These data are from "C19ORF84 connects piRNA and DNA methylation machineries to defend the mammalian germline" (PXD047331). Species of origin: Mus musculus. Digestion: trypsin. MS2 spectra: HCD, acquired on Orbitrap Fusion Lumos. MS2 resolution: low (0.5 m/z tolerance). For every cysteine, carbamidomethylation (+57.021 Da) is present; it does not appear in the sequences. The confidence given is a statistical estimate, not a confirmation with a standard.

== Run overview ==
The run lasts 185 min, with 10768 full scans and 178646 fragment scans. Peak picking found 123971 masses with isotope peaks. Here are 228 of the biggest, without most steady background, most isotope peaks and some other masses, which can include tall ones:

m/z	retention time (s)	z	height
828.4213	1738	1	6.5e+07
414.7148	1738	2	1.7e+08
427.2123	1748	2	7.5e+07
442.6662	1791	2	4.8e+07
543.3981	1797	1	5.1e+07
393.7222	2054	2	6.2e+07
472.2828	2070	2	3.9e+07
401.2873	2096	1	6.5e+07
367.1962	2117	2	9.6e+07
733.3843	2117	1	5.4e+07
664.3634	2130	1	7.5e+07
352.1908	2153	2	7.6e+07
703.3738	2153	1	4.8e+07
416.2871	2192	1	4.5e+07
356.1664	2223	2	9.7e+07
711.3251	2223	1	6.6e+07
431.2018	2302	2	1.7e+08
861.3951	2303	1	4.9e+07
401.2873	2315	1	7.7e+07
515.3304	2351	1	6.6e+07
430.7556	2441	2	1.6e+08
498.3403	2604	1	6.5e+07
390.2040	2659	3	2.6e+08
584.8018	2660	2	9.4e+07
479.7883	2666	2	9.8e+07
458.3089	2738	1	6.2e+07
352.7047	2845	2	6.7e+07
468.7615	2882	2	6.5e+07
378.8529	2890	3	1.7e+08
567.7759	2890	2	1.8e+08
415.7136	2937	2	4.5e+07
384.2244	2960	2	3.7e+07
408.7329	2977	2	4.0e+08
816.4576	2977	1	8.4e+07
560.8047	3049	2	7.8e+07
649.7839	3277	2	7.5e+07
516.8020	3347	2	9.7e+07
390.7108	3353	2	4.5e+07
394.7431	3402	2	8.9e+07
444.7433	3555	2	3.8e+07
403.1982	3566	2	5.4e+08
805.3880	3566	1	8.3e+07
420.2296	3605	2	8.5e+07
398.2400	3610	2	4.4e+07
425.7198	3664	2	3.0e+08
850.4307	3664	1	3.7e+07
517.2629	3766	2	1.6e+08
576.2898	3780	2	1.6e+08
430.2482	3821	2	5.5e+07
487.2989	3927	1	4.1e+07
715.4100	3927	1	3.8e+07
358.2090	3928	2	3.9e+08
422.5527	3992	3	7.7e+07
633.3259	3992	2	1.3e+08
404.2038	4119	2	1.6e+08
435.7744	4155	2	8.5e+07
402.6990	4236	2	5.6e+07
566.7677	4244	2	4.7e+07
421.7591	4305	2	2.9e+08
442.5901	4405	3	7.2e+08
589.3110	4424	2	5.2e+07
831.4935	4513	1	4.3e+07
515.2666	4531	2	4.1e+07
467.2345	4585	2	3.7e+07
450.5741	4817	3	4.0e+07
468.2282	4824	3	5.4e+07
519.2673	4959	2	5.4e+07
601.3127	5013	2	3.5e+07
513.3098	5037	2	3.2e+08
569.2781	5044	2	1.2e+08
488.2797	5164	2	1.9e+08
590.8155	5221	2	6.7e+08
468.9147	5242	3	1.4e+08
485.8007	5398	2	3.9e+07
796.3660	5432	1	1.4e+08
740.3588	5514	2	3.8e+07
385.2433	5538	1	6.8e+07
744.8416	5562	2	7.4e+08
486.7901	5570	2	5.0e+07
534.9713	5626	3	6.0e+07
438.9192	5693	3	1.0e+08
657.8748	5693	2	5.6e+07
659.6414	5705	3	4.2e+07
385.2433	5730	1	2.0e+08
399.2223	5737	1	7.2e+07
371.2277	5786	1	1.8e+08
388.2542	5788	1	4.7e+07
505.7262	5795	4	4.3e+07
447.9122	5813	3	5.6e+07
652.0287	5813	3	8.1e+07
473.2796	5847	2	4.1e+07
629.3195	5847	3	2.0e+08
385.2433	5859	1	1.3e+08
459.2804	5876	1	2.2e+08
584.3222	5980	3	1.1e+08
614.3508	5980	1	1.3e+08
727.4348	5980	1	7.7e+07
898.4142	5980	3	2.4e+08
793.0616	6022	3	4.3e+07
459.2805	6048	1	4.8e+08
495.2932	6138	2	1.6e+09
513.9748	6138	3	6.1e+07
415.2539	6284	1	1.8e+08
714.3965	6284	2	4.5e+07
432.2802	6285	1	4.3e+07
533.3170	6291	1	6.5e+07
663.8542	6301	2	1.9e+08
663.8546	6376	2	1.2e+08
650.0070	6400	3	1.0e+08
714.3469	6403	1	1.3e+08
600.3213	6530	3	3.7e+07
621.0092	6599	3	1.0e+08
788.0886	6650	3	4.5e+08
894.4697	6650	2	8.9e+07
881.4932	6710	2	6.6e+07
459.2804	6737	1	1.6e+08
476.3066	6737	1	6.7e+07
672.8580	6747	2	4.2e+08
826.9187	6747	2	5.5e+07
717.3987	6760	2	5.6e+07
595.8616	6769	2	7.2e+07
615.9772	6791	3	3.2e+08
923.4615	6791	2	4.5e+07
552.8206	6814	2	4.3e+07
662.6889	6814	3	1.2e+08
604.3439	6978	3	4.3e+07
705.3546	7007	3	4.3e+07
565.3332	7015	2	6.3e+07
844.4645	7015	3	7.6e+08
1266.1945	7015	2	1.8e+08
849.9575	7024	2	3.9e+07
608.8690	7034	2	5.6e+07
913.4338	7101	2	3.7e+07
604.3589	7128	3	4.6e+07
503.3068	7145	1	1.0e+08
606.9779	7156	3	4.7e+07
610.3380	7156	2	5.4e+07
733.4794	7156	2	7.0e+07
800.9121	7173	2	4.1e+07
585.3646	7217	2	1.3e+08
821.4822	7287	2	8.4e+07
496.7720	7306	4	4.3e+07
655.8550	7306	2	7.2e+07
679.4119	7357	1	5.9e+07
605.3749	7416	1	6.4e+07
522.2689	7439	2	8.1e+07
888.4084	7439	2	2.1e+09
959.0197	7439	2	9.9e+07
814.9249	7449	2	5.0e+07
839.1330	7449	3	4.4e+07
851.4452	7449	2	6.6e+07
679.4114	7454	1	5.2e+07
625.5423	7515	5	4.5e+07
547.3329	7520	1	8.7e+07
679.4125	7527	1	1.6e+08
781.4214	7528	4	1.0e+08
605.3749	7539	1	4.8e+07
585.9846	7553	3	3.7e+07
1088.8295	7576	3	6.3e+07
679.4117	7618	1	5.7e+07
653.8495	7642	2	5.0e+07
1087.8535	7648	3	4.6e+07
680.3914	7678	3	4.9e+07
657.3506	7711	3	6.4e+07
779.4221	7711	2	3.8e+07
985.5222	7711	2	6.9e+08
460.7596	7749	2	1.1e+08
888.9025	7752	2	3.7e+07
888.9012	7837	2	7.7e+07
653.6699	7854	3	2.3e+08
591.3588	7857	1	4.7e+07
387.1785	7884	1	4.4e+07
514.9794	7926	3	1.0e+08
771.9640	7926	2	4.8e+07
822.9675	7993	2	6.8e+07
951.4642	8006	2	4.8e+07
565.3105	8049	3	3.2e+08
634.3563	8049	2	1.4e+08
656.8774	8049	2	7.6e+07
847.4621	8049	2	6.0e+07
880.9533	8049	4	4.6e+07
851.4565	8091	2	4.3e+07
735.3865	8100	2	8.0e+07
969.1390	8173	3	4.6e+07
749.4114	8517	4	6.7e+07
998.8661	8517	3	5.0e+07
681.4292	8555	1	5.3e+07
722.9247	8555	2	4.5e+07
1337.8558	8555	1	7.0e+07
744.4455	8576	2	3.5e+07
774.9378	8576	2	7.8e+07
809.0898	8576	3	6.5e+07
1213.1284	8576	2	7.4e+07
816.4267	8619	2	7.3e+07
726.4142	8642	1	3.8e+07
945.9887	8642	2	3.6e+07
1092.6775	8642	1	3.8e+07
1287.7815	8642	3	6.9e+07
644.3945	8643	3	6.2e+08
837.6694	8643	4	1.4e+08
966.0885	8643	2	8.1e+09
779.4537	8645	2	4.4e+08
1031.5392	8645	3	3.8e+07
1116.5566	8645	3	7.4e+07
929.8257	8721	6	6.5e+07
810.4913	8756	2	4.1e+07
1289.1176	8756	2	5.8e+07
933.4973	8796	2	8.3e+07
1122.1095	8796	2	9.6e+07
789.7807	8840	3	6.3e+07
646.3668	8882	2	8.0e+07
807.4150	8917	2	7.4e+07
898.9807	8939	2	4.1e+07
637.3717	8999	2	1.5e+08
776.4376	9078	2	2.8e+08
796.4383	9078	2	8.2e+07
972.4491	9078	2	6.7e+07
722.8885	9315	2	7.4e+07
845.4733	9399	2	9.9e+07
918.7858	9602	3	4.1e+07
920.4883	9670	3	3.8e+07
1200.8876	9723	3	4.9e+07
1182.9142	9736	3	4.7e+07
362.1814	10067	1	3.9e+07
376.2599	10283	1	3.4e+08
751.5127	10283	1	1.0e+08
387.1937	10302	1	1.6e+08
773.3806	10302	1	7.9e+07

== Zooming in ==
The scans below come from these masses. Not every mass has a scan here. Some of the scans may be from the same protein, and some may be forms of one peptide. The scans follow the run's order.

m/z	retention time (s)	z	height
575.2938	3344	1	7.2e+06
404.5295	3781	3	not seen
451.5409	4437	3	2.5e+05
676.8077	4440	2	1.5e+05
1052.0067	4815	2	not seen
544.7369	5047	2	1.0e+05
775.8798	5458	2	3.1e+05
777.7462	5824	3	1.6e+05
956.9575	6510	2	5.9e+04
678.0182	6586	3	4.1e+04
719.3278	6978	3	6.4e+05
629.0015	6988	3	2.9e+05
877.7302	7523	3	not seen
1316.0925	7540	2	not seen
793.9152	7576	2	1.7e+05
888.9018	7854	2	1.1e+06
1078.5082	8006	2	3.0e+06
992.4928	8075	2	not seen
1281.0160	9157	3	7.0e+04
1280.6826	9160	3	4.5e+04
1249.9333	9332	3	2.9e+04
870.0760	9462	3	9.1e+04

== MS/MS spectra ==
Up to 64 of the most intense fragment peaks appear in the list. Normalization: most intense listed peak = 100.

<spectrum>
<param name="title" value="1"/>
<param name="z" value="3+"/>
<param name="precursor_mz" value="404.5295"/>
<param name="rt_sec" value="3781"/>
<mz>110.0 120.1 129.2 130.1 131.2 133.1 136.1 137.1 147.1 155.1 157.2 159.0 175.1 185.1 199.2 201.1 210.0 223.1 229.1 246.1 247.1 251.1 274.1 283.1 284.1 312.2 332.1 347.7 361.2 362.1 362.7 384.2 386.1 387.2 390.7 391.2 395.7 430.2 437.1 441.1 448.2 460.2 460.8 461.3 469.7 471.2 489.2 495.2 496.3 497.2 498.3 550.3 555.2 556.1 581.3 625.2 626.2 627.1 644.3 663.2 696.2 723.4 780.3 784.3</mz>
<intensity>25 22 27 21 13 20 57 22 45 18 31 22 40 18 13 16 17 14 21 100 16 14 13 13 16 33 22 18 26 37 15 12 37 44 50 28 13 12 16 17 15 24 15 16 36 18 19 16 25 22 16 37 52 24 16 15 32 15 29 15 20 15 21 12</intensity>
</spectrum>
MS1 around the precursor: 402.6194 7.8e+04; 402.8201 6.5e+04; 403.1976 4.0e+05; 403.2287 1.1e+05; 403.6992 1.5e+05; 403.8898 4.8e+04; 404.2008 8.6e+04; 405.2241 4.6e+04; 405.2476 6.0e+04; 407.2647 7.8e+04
Suggested sequence: CLGTGPAGWHR
Conf.: high
Source protein: Dead end protein homolog 1 (Dnd1, Q6VY05)
Peak identities: 110.0 (immonium H); 133.1 (a1); 159.0 (immonium W); 175.1 (y1); 246.1 (a2); 274.1 (b2); 312.2 (y2); 362.1 (y6²⁺); 390.7 (y7²⁺); 441.1 (y8²⁺); 469.7 (y9²⁺); 489.2 (b5); 555.2 (y4); 556.1 (y4+i); 626.2 (y5); 627.1 (y5+i); 723.4 (y6); 780.3 (y7)

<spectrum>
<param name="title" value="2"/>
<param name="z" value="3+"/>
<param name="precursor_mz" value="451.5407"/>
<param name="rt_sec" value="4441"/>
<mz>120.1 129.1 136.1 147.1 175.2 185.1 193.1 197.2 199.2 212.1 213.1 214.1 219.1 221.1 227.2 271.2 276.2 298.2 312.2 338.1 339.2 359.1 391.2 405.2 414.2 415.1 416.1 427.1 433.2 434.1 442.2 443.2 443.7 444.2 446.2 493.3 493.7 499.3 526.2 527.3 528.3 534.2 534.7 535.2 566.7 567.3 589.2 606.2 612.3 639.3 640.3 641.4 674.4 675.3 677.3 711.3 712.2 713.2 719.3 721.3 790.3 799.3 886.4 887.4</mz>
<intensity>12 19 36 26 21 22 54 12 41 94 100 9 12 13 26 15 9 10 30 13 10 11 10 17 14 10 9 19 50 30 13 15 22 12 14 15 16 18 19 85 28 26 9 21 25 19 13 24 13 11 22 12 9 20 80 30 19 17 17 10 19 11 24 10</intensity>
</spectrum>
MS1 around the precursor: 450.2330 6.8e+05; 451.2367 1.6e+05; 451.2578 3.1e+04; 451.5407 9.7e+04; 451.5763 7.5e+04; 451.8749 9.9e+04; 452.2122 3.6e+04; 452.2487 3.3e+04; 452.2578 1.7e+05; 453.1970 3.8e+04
Suggested sequence: GYM(ox)VSCLVDHR
Conf.: high
Source protein: Golgi apparatus protein 1 (Glg1, Q61543)
Peak identities: 136.1 (immonium Y); 175.2 (y1); 193.1 (a2); 221.1 (b2); 312.2 (y2); 414.2 (b7²⁺); 427.1 (y3); 443.7 (y7²⁺); 493.3 (y8²⁺); 526.2 (y4); 566.7 (y9²⁺); 639.3 (y5); 799.3 (y6); 886.4 (y7); 887.4 (y7+i)

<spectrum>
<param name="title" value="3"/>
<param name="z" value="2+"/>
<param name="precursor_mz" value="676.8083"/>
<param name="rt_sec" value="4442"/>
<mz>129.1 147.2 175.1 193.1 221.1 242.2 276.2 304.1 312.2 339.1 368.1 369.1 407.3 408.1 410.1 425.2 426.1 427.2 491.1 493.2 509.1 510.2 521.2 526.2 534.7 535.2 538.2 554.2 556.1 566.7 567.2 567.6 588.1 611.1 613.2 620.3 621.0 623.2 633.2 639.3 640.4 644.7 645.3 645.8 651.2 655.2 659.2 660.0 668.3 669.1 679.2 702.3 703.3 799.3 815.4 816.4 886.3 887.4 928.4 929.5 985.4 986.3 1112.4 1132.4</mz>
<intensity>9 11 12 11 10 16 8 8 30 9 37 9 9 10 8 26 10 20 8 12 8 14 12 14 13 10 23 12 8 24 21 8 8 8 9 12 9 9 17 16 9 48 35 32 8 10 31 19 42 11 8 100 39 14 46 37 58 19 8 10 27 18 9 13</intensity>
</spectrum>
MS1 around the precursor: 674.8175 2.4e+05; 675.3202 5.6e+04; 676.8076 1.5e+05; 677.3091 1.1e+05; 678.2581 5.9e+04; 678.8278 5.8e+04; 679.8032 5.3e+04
The same neutral mass as scan 2, at another charge and at about the same time. The peaks in common include scan 2's y2, y3, y4, y5, y6, y7, y8²⁺ and y9²⁺.
Suggested sequence: GYM(ox)VSCLVDHR
Conf.: high
Source protein: Golgi apparatus protein 1 (Glg1, Q61543)
Peak identities: 175.1 (y1); 193.1 (a2); 221.1 (b2); 312.2 (y2); 368.1 (b3); 369.1 (b3+i); 410.1 (y3-NH3); 427.2 (y3); 493.2 (y8²⁺); 526.2 (y4); 554.2 (b5); 566.7 (y9²⁺); 639.3 (y5); 799.3 (y6); 886.3 (y7); 887.4 (y7+i); 985.4 (y8); 986.3 (y8+i); 1132.4 (y9)

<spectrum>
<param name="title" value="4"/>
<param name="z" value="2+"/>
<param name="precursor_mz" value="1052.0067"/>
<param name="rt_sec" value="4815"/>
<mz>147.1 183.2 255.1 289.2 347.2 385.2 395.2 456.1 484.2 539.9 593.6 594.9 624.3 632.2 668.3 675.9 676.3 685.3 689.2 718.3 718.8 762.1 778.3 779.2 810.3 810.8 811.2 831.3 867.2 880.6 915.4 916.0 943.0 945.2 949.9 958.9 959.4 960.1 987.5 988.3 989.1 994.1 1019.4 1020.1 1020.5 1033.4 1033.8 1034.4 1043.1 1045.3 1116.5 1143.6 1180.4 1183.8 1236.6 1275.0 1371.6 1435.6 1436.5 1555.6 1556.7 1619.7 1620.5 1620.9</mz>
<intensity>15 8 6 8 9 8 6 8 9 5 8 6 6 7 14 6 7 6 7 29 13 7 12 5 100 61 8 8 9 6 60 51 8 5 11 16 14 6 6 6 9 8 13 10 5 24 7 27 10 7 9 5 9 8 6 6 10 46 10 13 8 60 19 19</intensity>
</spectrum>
Suggested sequence: VSSPLPSPSAM(ox)SDAANSQAAAK
Conf.: high
Source protein: Transcriptional repressor p66-beta (Gatad2b, Q8VHR5)
Peak identities: 147.1 (y1); 289.2 (y3); 484.2 (b5); 668.3 (b7); 689.2 (y7); 718.3 (y15²⁺); 762.1 (y16²⁺); 810.3 (y17²⁺); 831.3 (y9); 867.2 (y18²⁺); 915.4 (y19²⁺); 949.9 (y20-H2O²⁺); 958.9 (y20²⁺); 1033.4 (y11); 1043.1 (parent-H2O²⁺); 1180.4 (y12); 1435.6 (y15); 1436.5 (y15+i); 1619.7 (y17); 1620.5 (y17+i)

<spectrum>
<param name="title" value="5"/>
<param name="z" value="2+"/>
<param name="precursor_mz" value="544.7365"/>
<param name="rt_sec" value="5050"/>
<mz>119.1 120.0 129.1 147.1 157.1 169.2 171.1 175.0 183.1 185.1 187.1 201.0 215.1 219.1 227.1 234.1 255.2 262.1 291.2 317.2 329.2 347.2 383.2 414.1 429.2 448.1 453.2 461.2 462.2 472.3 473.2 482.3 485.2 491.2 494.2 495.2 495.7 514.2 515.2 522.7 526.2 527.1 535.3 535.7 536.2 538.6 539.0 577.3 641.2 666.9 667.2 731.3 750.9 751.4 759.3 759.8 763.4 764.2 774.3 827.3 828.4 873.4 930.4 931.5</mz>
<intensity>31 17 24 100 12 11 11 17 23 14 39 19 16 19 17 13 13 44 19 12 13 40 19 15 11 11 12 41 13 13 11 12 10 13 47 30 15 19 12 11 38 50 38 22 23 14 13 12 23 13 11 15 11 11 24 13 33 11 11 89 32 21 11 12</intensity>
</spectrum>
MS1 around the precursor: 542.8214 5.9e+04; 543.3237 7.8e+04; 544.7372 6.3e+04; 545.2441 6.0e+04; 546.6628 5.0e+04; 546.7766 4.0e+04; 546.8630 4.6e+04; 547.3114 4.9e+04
Suggested sequence: TCWM(ox)TAFR
Conf.: fairly high
Source protein: Growth factor receptor-bound protein 10 (Grb10, Q60760)
Peak identities: 157.1 (y1-H2O); 175.0 (y1); 234.1 (a2); 262.1 (b2); 414.1 (y6²⁺); 448.1 (b3); 494.2 (y4); 535.3 (parent-H2O²⁺); 641.2 (y5); 827.3 (y6); 828.4 (y6+i)

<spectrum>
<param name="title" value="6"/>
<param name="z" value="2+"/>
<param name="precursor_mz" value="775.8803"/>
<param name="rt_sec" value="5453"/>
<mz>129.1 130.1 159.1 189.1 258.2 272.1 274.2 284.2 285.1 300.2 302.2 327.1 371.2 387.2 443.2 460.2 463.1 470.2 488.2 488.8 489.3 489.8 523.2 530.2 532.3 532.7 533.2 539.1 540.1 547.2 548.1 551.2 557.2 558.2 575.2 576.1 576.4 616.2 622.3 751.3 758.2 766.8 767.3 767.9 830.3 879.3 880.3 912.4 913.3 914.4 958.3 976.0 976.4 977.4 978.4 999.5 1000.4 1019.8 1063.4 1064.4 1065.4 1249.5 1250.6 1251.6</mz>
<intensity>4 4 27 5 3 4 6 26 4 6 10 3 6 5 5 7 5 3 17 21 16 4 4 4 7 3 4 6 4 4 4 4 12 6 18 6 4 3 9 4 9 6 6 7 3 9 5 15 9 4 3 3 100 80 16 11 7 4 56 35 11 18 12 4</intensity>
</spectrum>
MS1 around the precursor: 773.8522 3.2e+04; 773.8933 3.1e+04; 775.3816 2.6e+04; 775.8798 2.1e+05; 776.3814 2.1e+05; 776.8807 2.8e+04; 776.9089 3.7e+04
Suggested sequence: TSLWSPGAEAGTM(ox)VK
Conf.: high
Source protein: Dead end protein homolog 1 (Dnd1, Q6VY05)
Peak identities: 129.1 (y1-H2O); 130.1 (y1-NH3); 159.1 (immonium W); 189.1 (b2); 274.2 (a3); 284.2 (b3-H2O); 302.2 (b3); 460.2 (a4); 470.2 (b4-H2O); 488.2 (b4); 488.8 (y10²⁺); 532.3 (y11²⁺); 547.2 (a5); 551.2 (y5); 557.2 (b5-H2O); 575.2 (b5); 576.1 (b5+i); 622.3 (y6); 751.3 (y7); 766.8 (parent-H2O²⁺); 879.3 (y9); 880.3 (y9+i); 912.4 (b9-NH3); 913.3 (b9-NH3+i); 958.3 (y10-H2O); 976.4 (y10); 1000.4 (b10); 1063.4 (y11); 1064.4 (y11+i); 1249.5 (y12); 1250.6 (y12+i)

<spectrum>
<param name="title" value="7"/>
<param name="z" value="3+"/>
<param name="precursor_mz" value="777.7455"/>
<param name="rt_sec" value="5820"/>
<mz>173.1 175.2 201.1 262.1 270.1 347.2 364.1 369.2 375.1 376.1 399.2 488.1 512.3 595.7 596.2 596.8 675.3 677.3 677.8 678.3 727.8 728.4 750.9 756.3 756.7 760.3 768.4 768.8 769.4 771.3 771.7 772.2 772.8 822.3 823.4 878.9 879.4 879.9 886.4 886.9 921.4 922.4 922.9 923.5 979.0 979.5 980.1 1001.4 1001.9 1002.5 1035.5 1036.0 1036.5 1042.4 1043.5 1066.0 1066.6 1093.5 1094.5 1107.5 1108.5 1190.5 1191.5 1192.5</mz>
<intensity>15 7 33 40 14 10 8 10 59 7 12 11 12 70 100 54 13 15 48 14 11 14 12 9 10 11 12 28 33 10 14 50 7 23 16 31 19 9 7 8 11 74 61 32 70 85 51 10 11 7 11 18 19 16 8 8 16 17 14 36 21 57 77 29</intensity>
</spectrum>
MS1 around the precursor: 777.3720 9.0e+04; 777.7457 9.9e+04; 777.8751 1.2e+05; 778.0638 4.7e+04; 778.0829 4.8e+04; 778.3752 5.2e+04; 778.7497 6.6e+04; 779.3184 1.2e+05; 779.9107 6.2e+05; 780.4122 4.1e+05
Suggested sequence: M(ox)NILSSQSPLHPSTLNAVIHR
Conf.: high
Source protein: Growth factor receptor-bound protein 10 (Grb10, Q60760)
Peak identities: 175.2 (y1); 262.1 (b2); 375.1 (b3); 376.1 (b3+i); 488.1 (b4); 728.4 (y13²⁺); 771.3 (y14²⁺); 822.3 (y7); 823.4 (y7+i); 878.9 (y16²⁺); 922.4 (y17²⁺); 923.5 (y8); 979.5 (y18²⁺); 1001.4 (b19-H2O²⁺); 1036.0 (y19²⁺); 1107.5 (y10); 1108.5 (y10+i)

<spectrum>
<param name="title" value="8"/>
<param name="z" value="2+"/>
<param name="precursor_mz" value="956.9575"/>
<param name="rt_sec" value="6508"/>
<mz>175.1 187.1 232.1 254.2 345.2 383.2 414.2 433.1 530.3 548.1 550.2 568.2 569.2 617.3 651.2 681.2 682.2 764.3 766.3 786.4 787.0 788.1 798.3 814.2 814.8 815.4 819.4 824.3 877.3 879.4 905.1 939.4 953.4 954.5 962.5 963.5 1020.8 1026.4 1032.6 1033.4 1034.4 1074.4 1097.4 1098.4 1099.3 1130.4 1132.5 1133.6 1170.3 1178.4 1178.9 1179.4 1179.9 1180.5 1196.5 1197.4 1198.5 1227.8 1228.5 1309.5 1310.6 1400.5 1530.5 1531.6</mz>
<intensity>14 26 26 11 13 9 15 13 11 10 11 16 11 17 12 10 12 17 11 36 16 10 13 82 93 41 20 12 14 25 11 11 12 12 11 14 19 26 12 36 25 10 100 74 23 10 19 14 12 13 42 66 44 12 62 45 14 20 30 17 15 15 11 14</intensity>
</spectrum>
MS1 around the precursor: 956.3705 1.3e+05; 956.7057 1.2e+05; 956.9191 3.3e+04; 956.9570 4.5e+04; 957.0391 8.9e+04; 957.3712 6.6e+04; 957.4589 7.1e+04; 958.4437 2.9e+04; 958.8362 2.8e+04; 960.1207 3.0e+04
Suggested sequence: SVSENSLVAM(ox)DFSGQIGR
Conf.: high
Source protein: Growth factor receptor-bound protein 10 (Grb10, Q60760)
Peak identities: 175.1 (y1); 187.1 (b2); 232.1 (y2); 345.2 (y3); 530.3 (y5); 617.3 (y6); 764.3 (y7); 798.3 (b8-H2O); 879.4 (y8); 1026.4 (y9); 1097.4 (y10); 1098.4 (y10+i); 1178.4 (y11-H2O); 1196.5 (y11); 1197.4 (y11+i); 1309.5 (y12); 1310.6 (y12+i)

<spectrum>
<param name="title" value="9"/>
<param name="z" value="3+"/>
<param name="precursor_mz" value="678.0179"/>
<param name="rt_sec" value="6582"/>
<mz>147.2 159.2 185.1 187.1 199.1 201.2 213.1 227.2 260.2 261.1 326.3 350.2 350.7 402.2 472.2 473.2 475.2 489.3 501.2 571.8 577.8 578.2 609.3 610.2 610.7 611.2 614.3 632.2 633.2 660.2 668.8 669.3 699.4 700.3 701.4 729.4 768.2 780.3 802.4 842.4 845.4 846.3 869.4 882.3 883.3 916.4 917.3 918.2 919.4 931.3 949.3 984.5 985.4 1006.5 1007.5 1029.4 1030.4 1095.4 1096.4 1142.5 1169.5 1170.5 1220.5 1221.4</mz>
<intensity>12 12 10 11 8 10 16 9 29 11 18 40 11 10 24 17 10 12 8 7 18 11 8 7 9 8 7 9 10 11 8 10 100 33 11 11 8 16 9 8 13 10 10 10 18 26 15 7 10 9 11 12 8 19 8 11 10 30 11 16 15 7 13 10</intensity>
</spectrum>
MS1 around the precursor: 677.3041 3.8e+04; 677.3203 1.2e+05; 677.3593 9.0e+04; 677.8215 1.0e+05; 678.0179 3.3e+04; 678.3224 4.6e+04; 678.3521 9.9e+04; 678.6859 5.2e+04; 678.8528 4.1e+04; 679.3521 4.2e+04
Suggested sequence: STEKCELTVDGLPLSLNR
Conf.: fairly high
Source protein: Dead end protein homolog 1 (Dnd1, Q6VY05)
Peak identities: 350.2 (y6²⁺); 402.2 (y3); 472.2 (y4-NH3); 475.2 (b8²⁺); 489.3 (y4); 610.7 (b11²⁺); 699.4 (y6); 700.3 (y6+i); 869.4 (y8); 931.3 (b8-H2O); 949.3 (b8); 984.5 (y9); 985.4 (y9+i); 1220.5 (b11); 1221.4 (b11+i)

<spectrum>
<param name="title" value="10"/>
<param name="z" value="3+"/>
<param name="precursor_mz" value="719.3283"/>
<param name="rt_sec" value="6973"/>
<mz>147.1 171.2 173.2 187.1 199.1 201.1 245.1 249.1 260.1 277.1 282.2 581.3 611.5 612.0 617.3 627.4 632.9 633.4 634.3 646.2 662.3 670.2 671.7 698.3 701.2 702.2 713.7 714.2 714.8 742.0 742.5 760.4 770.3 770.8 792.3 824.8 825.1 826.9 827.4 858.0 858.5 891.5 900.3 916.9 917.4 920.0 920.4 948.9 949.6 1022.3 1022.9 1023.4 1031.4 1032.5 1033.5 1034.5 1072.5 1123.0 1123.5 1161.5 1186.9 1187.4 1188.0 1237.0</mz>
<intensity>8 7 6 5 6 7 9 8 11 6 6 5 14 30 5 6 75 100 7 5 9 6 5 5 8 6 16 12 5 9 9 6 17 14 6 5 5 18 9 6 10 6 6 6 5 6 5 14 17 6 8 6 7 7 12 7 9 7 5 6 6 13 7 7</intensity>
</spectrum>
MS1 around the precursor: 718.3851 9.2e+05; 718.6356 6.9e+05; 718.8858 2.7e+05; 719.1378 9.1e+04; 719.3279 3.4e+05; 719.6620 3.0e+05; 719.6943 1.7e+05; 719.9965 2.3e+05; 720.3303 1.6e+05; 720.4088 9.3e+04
Suggested sequence: SGDPM(ox)ILSCLM(ox)EHLYTEK
Conf.: fairly high
Source protein: Golgi apparatus protein 1 (Glg1, Q61543)
Peak identities: 147.1 (y1); 260.1 (b3); 617.3 (b6); 633.4 (y15³⁺); 670.2 (y10²⁺); 714.2 (y11²⁺); 770.3 (y12²⁺); 826.9 (y13²⁺); 948.9 (y15²⁺); 1072.5 (b10-H2O)

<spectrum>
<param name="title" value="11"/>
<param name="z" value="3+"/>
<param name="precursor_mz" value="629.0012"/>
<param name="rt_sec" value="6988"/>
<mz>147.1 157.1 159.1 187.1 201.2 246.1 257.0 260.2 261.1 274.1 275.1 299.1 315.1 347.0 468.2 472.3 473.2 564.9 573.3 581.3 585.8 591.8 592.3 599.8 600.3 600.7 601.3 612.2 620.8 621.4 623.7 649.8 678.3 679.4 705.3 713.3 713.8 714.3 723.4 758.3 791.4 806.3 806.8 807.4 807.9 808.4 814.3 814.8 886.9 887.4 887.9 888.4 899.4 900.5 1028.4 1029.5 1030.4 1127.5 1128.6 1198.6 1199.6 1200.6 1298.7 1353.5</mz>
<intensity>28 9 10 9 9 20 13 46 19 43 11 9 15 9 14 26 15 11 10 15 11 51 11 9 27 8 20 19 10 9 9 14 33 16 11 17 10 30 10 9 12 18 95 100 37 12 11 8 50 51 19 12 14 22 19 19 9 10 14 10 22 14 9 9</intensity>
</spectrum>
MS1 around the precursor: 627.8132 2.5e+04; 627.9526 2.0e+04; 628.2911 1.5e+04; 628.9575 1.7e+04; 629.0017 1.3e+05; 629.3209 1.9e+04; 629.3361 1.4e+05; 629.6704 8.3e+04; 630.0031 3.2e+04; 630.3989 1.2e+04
Suggested sequence: LCGEQVAVEWLKPDLK
Conf.: high
Source protein: Dead end protein homolog 1 (Dnd1, Q6VY05)
Peak identities: 147.1 (y1); 159.1 (immonium W); 246.1 (a2); 260.2 (y2); 274.1 (b2); 472.3 (y4); 599.8 (y10²⁺); 713.3 (y12²⁺ or y6); 758.3 (b7); 806.8 (y14²⁺); 886.9 (y15²⁺); 899.4 (y7); 1028.4 (y8); 1127.5 (y9); 1198.6 (y10)

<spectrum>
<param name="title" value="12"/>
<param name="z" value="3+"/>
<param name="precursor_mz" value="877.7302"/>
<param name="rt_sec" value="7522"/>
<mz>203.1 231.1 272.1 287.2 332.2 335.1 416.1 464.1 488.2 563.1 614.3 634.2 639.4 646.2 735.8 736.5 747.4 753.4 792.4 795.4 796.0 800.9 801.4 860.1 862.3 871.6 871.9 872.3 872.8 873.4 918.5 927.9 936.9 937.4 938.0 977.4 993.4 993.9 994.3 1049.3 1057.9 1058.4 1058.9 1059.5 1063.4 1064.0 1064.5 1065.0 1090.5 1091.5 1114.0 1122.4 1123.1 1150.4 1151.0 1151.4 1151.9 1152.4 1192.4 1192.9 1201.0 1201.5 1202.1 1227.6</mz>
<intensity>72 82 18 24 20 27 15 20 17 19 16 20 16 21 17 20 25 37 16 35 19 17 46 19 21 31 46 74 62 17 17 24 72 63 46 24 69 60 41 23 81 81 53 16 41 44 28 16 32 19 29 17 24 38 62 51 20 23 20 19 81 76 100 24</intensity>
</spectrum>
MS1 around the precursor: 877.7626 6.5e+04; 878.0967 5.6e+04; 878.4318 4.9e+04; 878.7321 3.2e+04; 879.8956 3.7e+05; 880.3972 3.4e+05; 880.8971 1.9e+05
Suggested sequence: TETGQELECLQDHLDDLAVECR
Conf.: high
Source protein: Golgi apparatus protein 1 (Glg1, Q61543)
Peak identities: 203.1 (a2); 231.1 (b2); 332.2 (b3); 335.1 (y2); 464.1 (y3); 563.1 (y4); 614.3 (y10²⁺); 634.2 (y5); 646.2 (b6); 735.8 (y12²⁺); 747.4 (y6); 792.4 (y13²⁺); 801.4 (y20³⁺); 862.3 (y7); 871.9 (parent-H2O³⁺); 872.8 (y14²⁺); 927.9 (y15-H2O²⁺); 936.9 (y15²⁺); 977.4 (y8); 993.4 (y16²⁺); 1057.9 (y17²⁺); 1090.5 (y9); 1091.5 (y9+i); 1122.4 (y18²⁺); 1151.0 (y19²⁺); 1201.0 (y20²⁺); 1227.6 (y10)

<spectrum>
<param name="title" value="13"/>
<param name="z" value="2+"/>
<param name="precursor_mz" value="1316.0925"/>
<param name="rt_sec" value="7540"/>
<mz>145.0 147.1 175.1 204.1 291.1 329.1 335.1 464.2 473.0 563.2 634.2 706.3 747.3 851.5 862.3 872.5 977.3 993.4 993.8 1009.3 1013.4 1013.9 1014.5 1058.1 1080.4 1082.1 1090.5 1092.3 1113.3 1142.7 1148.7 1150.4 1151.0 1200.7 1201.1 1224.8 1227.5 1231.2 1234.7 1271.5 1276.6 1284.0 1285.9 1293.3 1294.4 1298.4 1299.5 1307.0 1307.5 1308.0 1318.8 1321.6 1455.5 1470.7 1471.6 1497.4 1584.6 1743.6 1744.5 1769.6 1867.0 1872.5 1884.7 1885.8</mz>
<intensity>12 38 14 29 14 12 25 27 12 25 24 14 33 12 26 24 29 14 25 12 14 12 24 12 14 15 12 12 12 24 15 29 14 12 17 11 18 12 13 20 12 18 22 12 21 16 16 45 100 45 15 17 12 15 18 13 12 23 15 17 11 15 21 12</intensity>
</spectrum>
The same neutral mass as scan 12, in a different charge state and at about the same time. Recurring here: that scan's y7, y8, y9, y10, y14²⁺, y16²⁺, y17²⁺ and y20²⁺.
Suggested sequence: TETGQELECLQDHLDDLAVECR
Conf.: high
Source protein: Golgi apparatus protein 1 (Glg1, Q61543)
Peak identities: 175.1 (y1); 335.1 (y2); 464.2 (y3); 563.2 (y4); 634.2 (y5); 747.3 (y6); 862.3 (y7); 872.5 (y14²⁺); 977.3 (y8); 993.4 (y16²⁺); 1058.1 (y17²⁺); 1090.5 (y9); 1150.4 (y19²⁺); 1201.1 (y20²⁺); 1227.5 (y10); 1271.5 (b11-H2O); 1307.0 (parent-H2O²⁺); 1308.0 (parent-NH3²⁺); 1470.7 (y12); 1743.6 (y14); 1744.5 (y14+i); 1769.6 (b15); 1884.7 (b16); 1885.8 (b16+i)

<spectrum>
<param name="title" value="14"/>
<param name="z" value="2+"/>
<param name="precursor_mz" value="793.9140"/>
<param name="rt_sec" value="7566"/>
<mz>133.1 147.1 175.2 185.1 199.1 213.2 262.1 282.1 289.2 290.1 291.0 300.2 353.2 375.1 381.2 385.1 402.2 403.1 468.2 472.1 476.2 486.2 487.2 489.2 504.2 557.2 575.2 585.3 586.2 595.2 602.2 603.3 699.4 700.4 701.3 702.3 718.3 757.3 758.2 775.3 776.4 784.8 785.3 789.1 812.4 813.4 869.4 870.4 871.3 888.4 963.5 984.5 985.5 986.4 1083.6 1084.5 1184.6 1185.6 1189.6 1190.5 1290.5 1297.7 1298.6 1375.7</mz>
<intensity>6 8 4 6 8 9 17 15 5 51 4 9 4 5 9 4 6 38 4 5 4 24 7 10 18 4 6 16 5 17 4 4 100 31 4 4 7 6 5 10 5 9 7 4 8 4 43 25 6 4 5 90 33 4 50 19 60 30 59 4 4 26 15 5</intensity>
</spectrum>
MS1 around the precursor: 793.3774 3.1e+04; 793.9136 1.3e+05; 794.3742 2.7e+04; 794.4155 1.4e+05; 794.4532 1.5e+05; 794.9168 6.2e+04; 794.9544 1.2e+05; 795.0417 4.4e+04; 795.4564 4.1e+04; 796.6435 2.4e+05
Compared with scan 9, the neutral mass is about 445.22 Da lighter. Shared peaks include that scan's y3, y4, y6, y8 and y9. Shifted by that mass: scan 9's b8 to 504.2 (b4 here), b11 to 775.3 (b7 here).
Suggested sequence: CELTVDGLPLSLNR
Conf.: high
Source protein: Dead end protein homolog 1 (Dnd1, Q6VY05)
Peak identities: 133.1 (a1); 175.2 (y1); 262.1 (a2); 289.2 (y2); 290.1 (b2); 375.1 (a3); 385.1 (b3-H2O); 402.2 (y3); 403.1 (b3); 476.2 (a4); 486.2 (b4-H2O); 487.2 (b4-H2O+i); 489.2 (y4); 504.2 (b4); 575.2 (a5); 585.3 (b5-H2O or y5-NH3); 602.2 (y5); 603.3 (b5); 699.4 (y6); 700.4 (y6+i); 718.3 (b6); 757.3 (b7-H2O); 775.3 (b7); 776.4 (b7+i); 784.8 (parent-H2O²⁺); 812.4 (y7); 813.4 (y7+i); 869.4 (y8); 888.4 (b8); 984.5 (y9); 1083.6 (y10); 1084.5 (y10+i); 1184.6 (y11); 1297.7 (y12)

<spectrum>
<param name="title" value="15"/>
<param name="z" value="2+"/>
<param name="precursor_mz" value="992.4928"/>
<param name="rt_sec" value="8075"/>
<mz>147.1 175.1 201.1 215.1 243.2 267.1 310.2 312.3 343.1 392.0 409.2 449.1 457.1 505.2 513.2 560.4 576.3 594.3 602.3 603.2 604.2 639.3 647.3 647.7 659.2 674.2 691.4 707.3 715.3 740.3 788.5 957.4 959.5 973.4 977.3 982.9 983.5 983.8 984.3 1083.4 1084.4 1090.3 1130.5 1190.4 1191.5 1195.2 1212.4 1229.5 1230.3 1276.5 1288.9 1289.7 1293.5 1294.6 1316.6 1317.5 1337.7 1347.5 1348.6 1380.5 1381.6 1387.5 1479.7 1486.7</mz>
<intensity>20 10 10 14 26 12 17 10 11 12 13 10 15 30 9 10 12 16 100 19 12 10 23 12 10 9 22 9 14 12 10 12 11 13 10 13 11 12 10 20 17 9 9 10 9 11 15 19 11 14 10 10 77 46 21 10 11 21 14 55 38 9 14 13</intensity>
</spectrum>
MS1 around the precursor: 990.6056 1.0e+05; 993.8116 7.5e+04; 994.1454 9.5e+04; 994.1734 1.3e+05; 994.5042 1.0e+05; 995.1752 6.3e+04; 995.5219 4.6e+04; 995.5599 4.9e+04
Suggested sequence: LEFDVSPLNM(ox)DIGQVYK
Conf.: high
Source protein: L-aminoadipate-semialdehyde dehydrogenase-phosphopantetheinyl transferase (Aasdhppt, Q9CQF6)
Peak identities: 147.1 (y1); 215.1 (a2); 243.2 (b2); 310.2 (y2); 409.2 (y3); 505.2 (b4); 576.3 (a5 or y5-H2O); 594.3 (y5); 647.3 (y11²⁺); 691.4 (b6); 707.3 (y6); 740.3 (y13²⁺); 788.5 (b7); 983.5 (parent-H2O²⁺); 1083.4 (y9); 1084.4 (y9+i); 1293.5 (y11); 1294.6 (y11+i); 1380.5 (y12); 1381.6 (y12+i); 1479.7 (y13)

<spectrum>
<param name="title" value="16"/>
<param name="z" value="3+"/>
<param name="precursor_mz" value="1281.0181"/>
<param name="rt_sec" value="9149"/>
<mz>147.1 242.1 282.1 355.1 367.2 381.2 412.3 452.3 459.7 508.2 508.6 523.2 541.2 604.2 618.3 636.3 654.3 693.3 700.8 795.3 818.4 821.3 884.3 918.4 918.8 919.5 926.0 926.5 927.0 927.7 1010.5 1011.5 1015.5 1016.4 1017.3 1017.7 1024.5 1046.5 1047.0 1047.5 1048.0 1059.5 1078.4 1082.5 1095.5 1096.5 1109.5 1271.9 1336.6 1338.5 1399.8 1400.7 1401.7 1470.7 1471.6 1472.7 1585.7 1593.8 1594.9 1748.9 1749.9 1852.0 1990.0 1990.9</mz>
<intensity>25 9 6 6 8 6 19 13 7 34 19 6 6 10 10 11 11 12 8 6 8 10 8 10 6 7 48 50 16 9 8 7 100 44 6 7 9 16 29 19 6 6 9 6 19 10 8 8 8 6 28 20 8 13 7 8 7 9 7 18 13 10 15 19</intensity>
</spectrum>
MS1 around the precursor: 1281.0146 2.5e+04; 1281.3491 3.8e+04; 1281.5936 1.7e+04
Suggested sequence: TASLPAIPNPFPELTGAAPGSPPSVAPSSLPPPPSQPPAK at M+1
Conf.: fairly high
Source protein: Growth factor receptor-bound protein 10 (Grb10, Q60760)
Peak identities: 147.1 (y1); 242.1 (b3-H2O); 355.1 (b4-H2O); 412.3 (y4); 452.3 (b5-H2O); 459.7 (y9²⁺); 508.2 (y10²⁺); 541.2 (b6); 636.3 (b7-H2O); 654.3 (b7); 700.8 (y14²⁺); 821.3 (y8); 918.4 (y9); 926.5 (y19²⁺); 1015.5 (y10); 1016.4 (y10+i); 1047.0 (y22²⁺); 1082.5 (y23²⁺); 1109.5 (b11); 1399.8 (y14); 1400.7 (y14+i); 1470.7 (y15); 1471.6 (y15+i); 1593.8 (y33²⁺); 1748.9 (b18); 1749.9 (b18+i); 1990.0 (b21); 1990.9 (b21+i)

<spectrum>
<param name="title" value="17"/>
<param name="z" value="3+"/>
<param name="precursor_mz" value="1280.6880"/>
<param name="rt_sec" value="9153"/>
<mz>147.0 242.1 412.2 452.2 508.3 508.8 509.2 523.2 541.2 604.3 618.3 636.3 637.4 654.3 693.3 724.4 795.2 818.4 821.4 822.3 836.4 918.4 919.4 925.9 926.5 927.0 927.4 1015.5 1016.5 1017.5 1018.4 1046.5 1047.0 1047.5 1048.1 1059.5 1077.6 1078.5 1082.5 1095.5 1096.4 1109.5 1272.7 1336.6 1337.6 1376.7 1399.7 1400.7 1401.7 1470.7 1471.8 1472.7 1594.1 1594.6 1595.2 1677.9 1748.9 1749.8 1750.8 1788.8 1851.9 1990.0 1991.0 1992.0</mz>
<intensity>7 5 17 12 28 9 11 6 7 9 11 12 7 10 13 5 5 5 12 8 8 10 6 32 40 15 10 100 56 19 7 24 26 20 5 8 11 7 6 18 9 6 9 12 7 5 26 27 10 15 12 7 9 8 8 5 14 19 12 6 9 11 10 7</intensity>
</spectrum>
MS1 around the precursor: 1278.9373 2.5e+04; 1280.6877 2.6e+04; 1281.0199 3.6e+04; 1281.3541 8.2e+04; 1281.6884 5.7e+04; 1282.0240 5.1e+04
Suggested sequence: TASLPAIPNPFPELTGAAPGSPPSVAPSSLPPPPSQPPAK
Conf.: fairly high
Source protein: Growth factor receptor-bound protein 10 (Grb10, Q60760)
Peak identities: 147.0 (y1); 242.1 (b3-H2O); 412.2 (y4); 452.2 (b5-H2O); 508.3 (y10²⁺); 541.2 (b6); 636.3 (b7-H2O); 637.4 (b7-H2O+i); 654.3 (b7); 724.4 (y7); 821.4 (y8); 822.3 (y8+i); 918.4 (y9); 919.4 (y9+i); 925.9 (y19²⁺); 1015.5 (y10); 1016.5 (y10+i); 1047.0 (y22²⁺); 1082.5 (y23²⁺); 1109.5 (b11); 1399.7 (y14); 1400.7 (y14+i); 1470.7 (y15); 1471.8 (y15+i); 1594.1 (y33²⁺); 1677.9 (b17); 1748.9 (b18); 1749.8 (b18+i); 1990.0 (b21); 1991.0 (b21+i)

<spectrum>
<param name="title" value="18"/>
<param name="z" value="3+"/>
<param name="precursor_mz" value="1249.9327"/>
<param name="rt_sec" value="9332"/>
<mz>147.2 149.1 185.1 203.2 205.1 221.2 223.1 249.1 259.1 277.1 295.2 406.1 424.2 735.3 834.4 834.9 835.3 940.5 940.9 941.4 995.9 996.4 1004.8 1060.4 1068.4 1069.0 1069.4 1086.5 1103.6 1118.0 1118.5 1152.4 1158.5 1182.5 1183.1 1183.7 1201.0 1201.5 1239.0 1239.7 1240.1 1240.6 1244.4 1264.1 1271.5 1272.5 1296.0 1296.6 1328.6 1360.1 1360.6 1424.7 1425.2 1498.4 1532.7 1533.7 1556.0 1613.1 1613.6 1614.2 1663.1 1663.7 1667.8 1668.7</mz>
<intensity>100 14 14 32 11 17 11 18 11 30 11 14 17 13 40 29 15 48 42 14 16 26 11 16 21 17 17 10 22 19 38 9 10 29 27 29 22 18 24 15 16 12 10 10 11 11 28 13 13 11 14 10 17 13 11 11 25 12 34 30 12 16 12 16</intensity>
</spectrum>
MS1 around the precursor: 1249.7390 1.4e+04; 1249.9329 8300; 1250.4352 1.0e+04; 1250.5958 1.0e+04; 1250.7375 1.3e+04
Suggested sequence: EFFVDDFEELLEVQQPDPNQPKPEGDQM(ox)AVLK
Conf.: high
Source protein: Disco-interacting protein 2 homolog A (Dip2a, Q8BWT5)
Peak identities: 147.2 (y1); 249.1 (a2); 259.1 (b2-H2O); 277.1 (b2); 406.1 (b3-H2O); 424.2 (b3); 735.3 (b6-H2O); 834.4 (y15²⁺); 940.5 (y17²⁺); 1004.8 (y18²⁺); 1068.4 (y19²⁺); 1086.5 (y10-NH3); 1103.6 (y10); 1118.5 (y20²⁺); 1158.5 (b9); 1182.5 (y21²⁺); 1239.0 (y22²⁺); 1271.5 (b10); 1272.5 (b10+i); 1296.0 (y23²⁺); 1328.6 (y12); 1360.6 (y24²⁺); 1425.2 (y25²⁺); 1498.4 (y26²⁺); 1556.0 (y27²⁺); 1613.6 (y28²⁺); 1663.1 (y29²⁺); 1667.8 (y15)

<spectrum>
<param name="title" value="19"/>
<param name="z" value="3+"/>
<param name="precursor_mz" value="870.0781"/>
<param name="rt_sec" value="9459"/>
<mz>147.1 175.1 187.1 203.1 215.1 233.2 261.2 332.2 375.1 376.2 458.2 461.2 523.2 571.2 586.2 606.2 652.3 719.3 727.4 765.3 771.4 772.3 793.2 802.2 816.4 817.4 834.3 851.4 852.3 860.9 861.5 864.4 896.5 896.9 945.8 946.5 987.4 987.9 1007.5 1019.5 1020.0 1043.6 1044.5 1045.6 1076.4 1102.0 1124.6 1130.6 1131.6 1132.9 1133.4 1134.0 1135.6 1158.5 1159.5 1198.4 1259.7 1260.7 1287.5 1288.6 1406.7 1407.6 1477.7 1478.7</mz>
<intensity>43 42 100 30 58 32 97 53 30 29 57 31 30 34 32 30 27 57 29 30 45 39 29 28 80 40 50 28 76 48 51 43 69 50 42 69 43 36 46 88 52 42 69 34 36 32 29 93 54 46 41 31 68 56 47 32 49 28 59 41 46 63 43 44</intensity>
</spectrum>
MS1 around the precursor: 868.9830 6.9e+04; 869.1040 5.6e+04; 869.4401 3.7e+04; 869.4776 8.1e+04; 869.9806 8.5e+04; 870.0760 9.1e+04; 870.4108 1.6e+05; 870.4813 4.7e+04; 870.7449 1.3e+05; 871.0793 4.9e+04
Suggested sequence: DVENIM(ox)VEEFVEGGPLDLFM(ox)HR
Conf.: high
Source protein: Tyrosine-protein kinase JAK1 (Jak1, P52332)
Peak identities: 175.1 (y1); 187.1 (a2); 215.1 (b2); 458.2 (b4); 523.2 (y8²⁺); 571.2 (b5); 606.2 (y4); 652.3 (b11-H2O²⁺); 719.3 (y5); 834.3 (y6); 864.4 (parent-H2O³⁺); 896.5 (y15²⁺); 945.8 (y16²⁺ or b17²⁺); 1019.5 (y17²⁺); 1044.5 (y8); 1045.6 (y8+i); 1076.4 (y18²⁺); 1132.9 (y19²⁺); 1158.5 (y10); 1159.5 (y10+i); 1287.5 (y11); 1288.6 (y11+i)

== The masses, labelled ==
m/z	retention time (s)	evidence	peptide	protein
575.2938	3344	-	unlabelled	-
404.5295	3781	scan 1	CLGTGPAGWHR	Dnd1
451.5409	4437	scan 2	GYM(ox)VSCLVDHR	Glg1
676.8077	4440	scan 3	GYM(ox)VSCLVDHR	Glg1
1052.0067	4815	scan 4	VSSPLPSPSAM(ox)SDAANSQAAAK	Gatad2b
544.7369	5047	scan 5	TCWM(ox)TAFR	Grb10
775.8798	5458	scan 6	TSLWSPGAEAGTM(ox)VK	Dnd1
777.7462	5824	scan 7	M(ox)NILSSQSPLHPSTLNAVIHR	Grb10
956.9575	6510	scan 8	SVSENSLVAM(ox)DFSGQIGR	Grb10
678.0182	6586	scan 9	STEKCELTVDGLPLSLNR	Dnd1
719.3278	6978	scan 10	SGDPM(ox)ILSCLM(ox)EHLYTEK	Glg1
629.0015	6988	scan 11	LCGEQVAVEWLKPDLK	Dnd1
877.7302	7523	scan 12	TETGQELECLQDHLDDLAVECR	Glg1
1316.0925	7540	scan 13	TETGQELECLQDHLDDLAVECR	Glg1
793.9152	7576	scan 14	CELTVDGLPLSLNR	Dnd1
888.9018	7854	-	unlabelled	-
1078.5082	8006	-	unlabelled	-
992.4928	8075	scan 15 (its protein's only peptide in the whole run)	LEFDVSPLNM(ox)DIGQVYK	Aasdhppt (rests on one peptide)
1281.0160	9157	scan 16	TASLPAIPNPFPELTGAAPGSPPSVAPSSLPPPPSQPPAK at M+1	Grb10
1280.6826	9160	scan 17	TASLPAIPNPFPELTGAAPGSPPSVAPSSLPPPPSQPPAK	Grb10
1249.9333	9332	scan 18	EFFVDDFEELLEVQQPDPNQPKPEGDQM(ox)AVLK	Dip2a
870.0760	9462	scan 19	DVENIM(ox)VEEFVEGGPLDLFM(ox)HR	Jak1

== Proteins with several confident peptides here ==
- Scans 1, 6, 9, 11 and 14: 5 peptides of Dead end protein homolog 1 (Dnd1, Q6VY05). These scans cover residues 134-151, 206-221, 277-287 and 337-351 of its 352 residues.
- Scans 2, 3, 10, 12 and 13: 3 peptides of Golgi apparatus protein 1 (Glg1, Q61543). These scans cover residues 194-204, 516-533 and 647-668 of its 1175 residues.
- Scans 5, 7, 8, 16 and 17: 4 peptides of Growth factor receptor-bound protein 10 (Grb10, Q60760). These scans cover residues 76-115, 416-423, 453-470 and 496-516 of its 621 residues.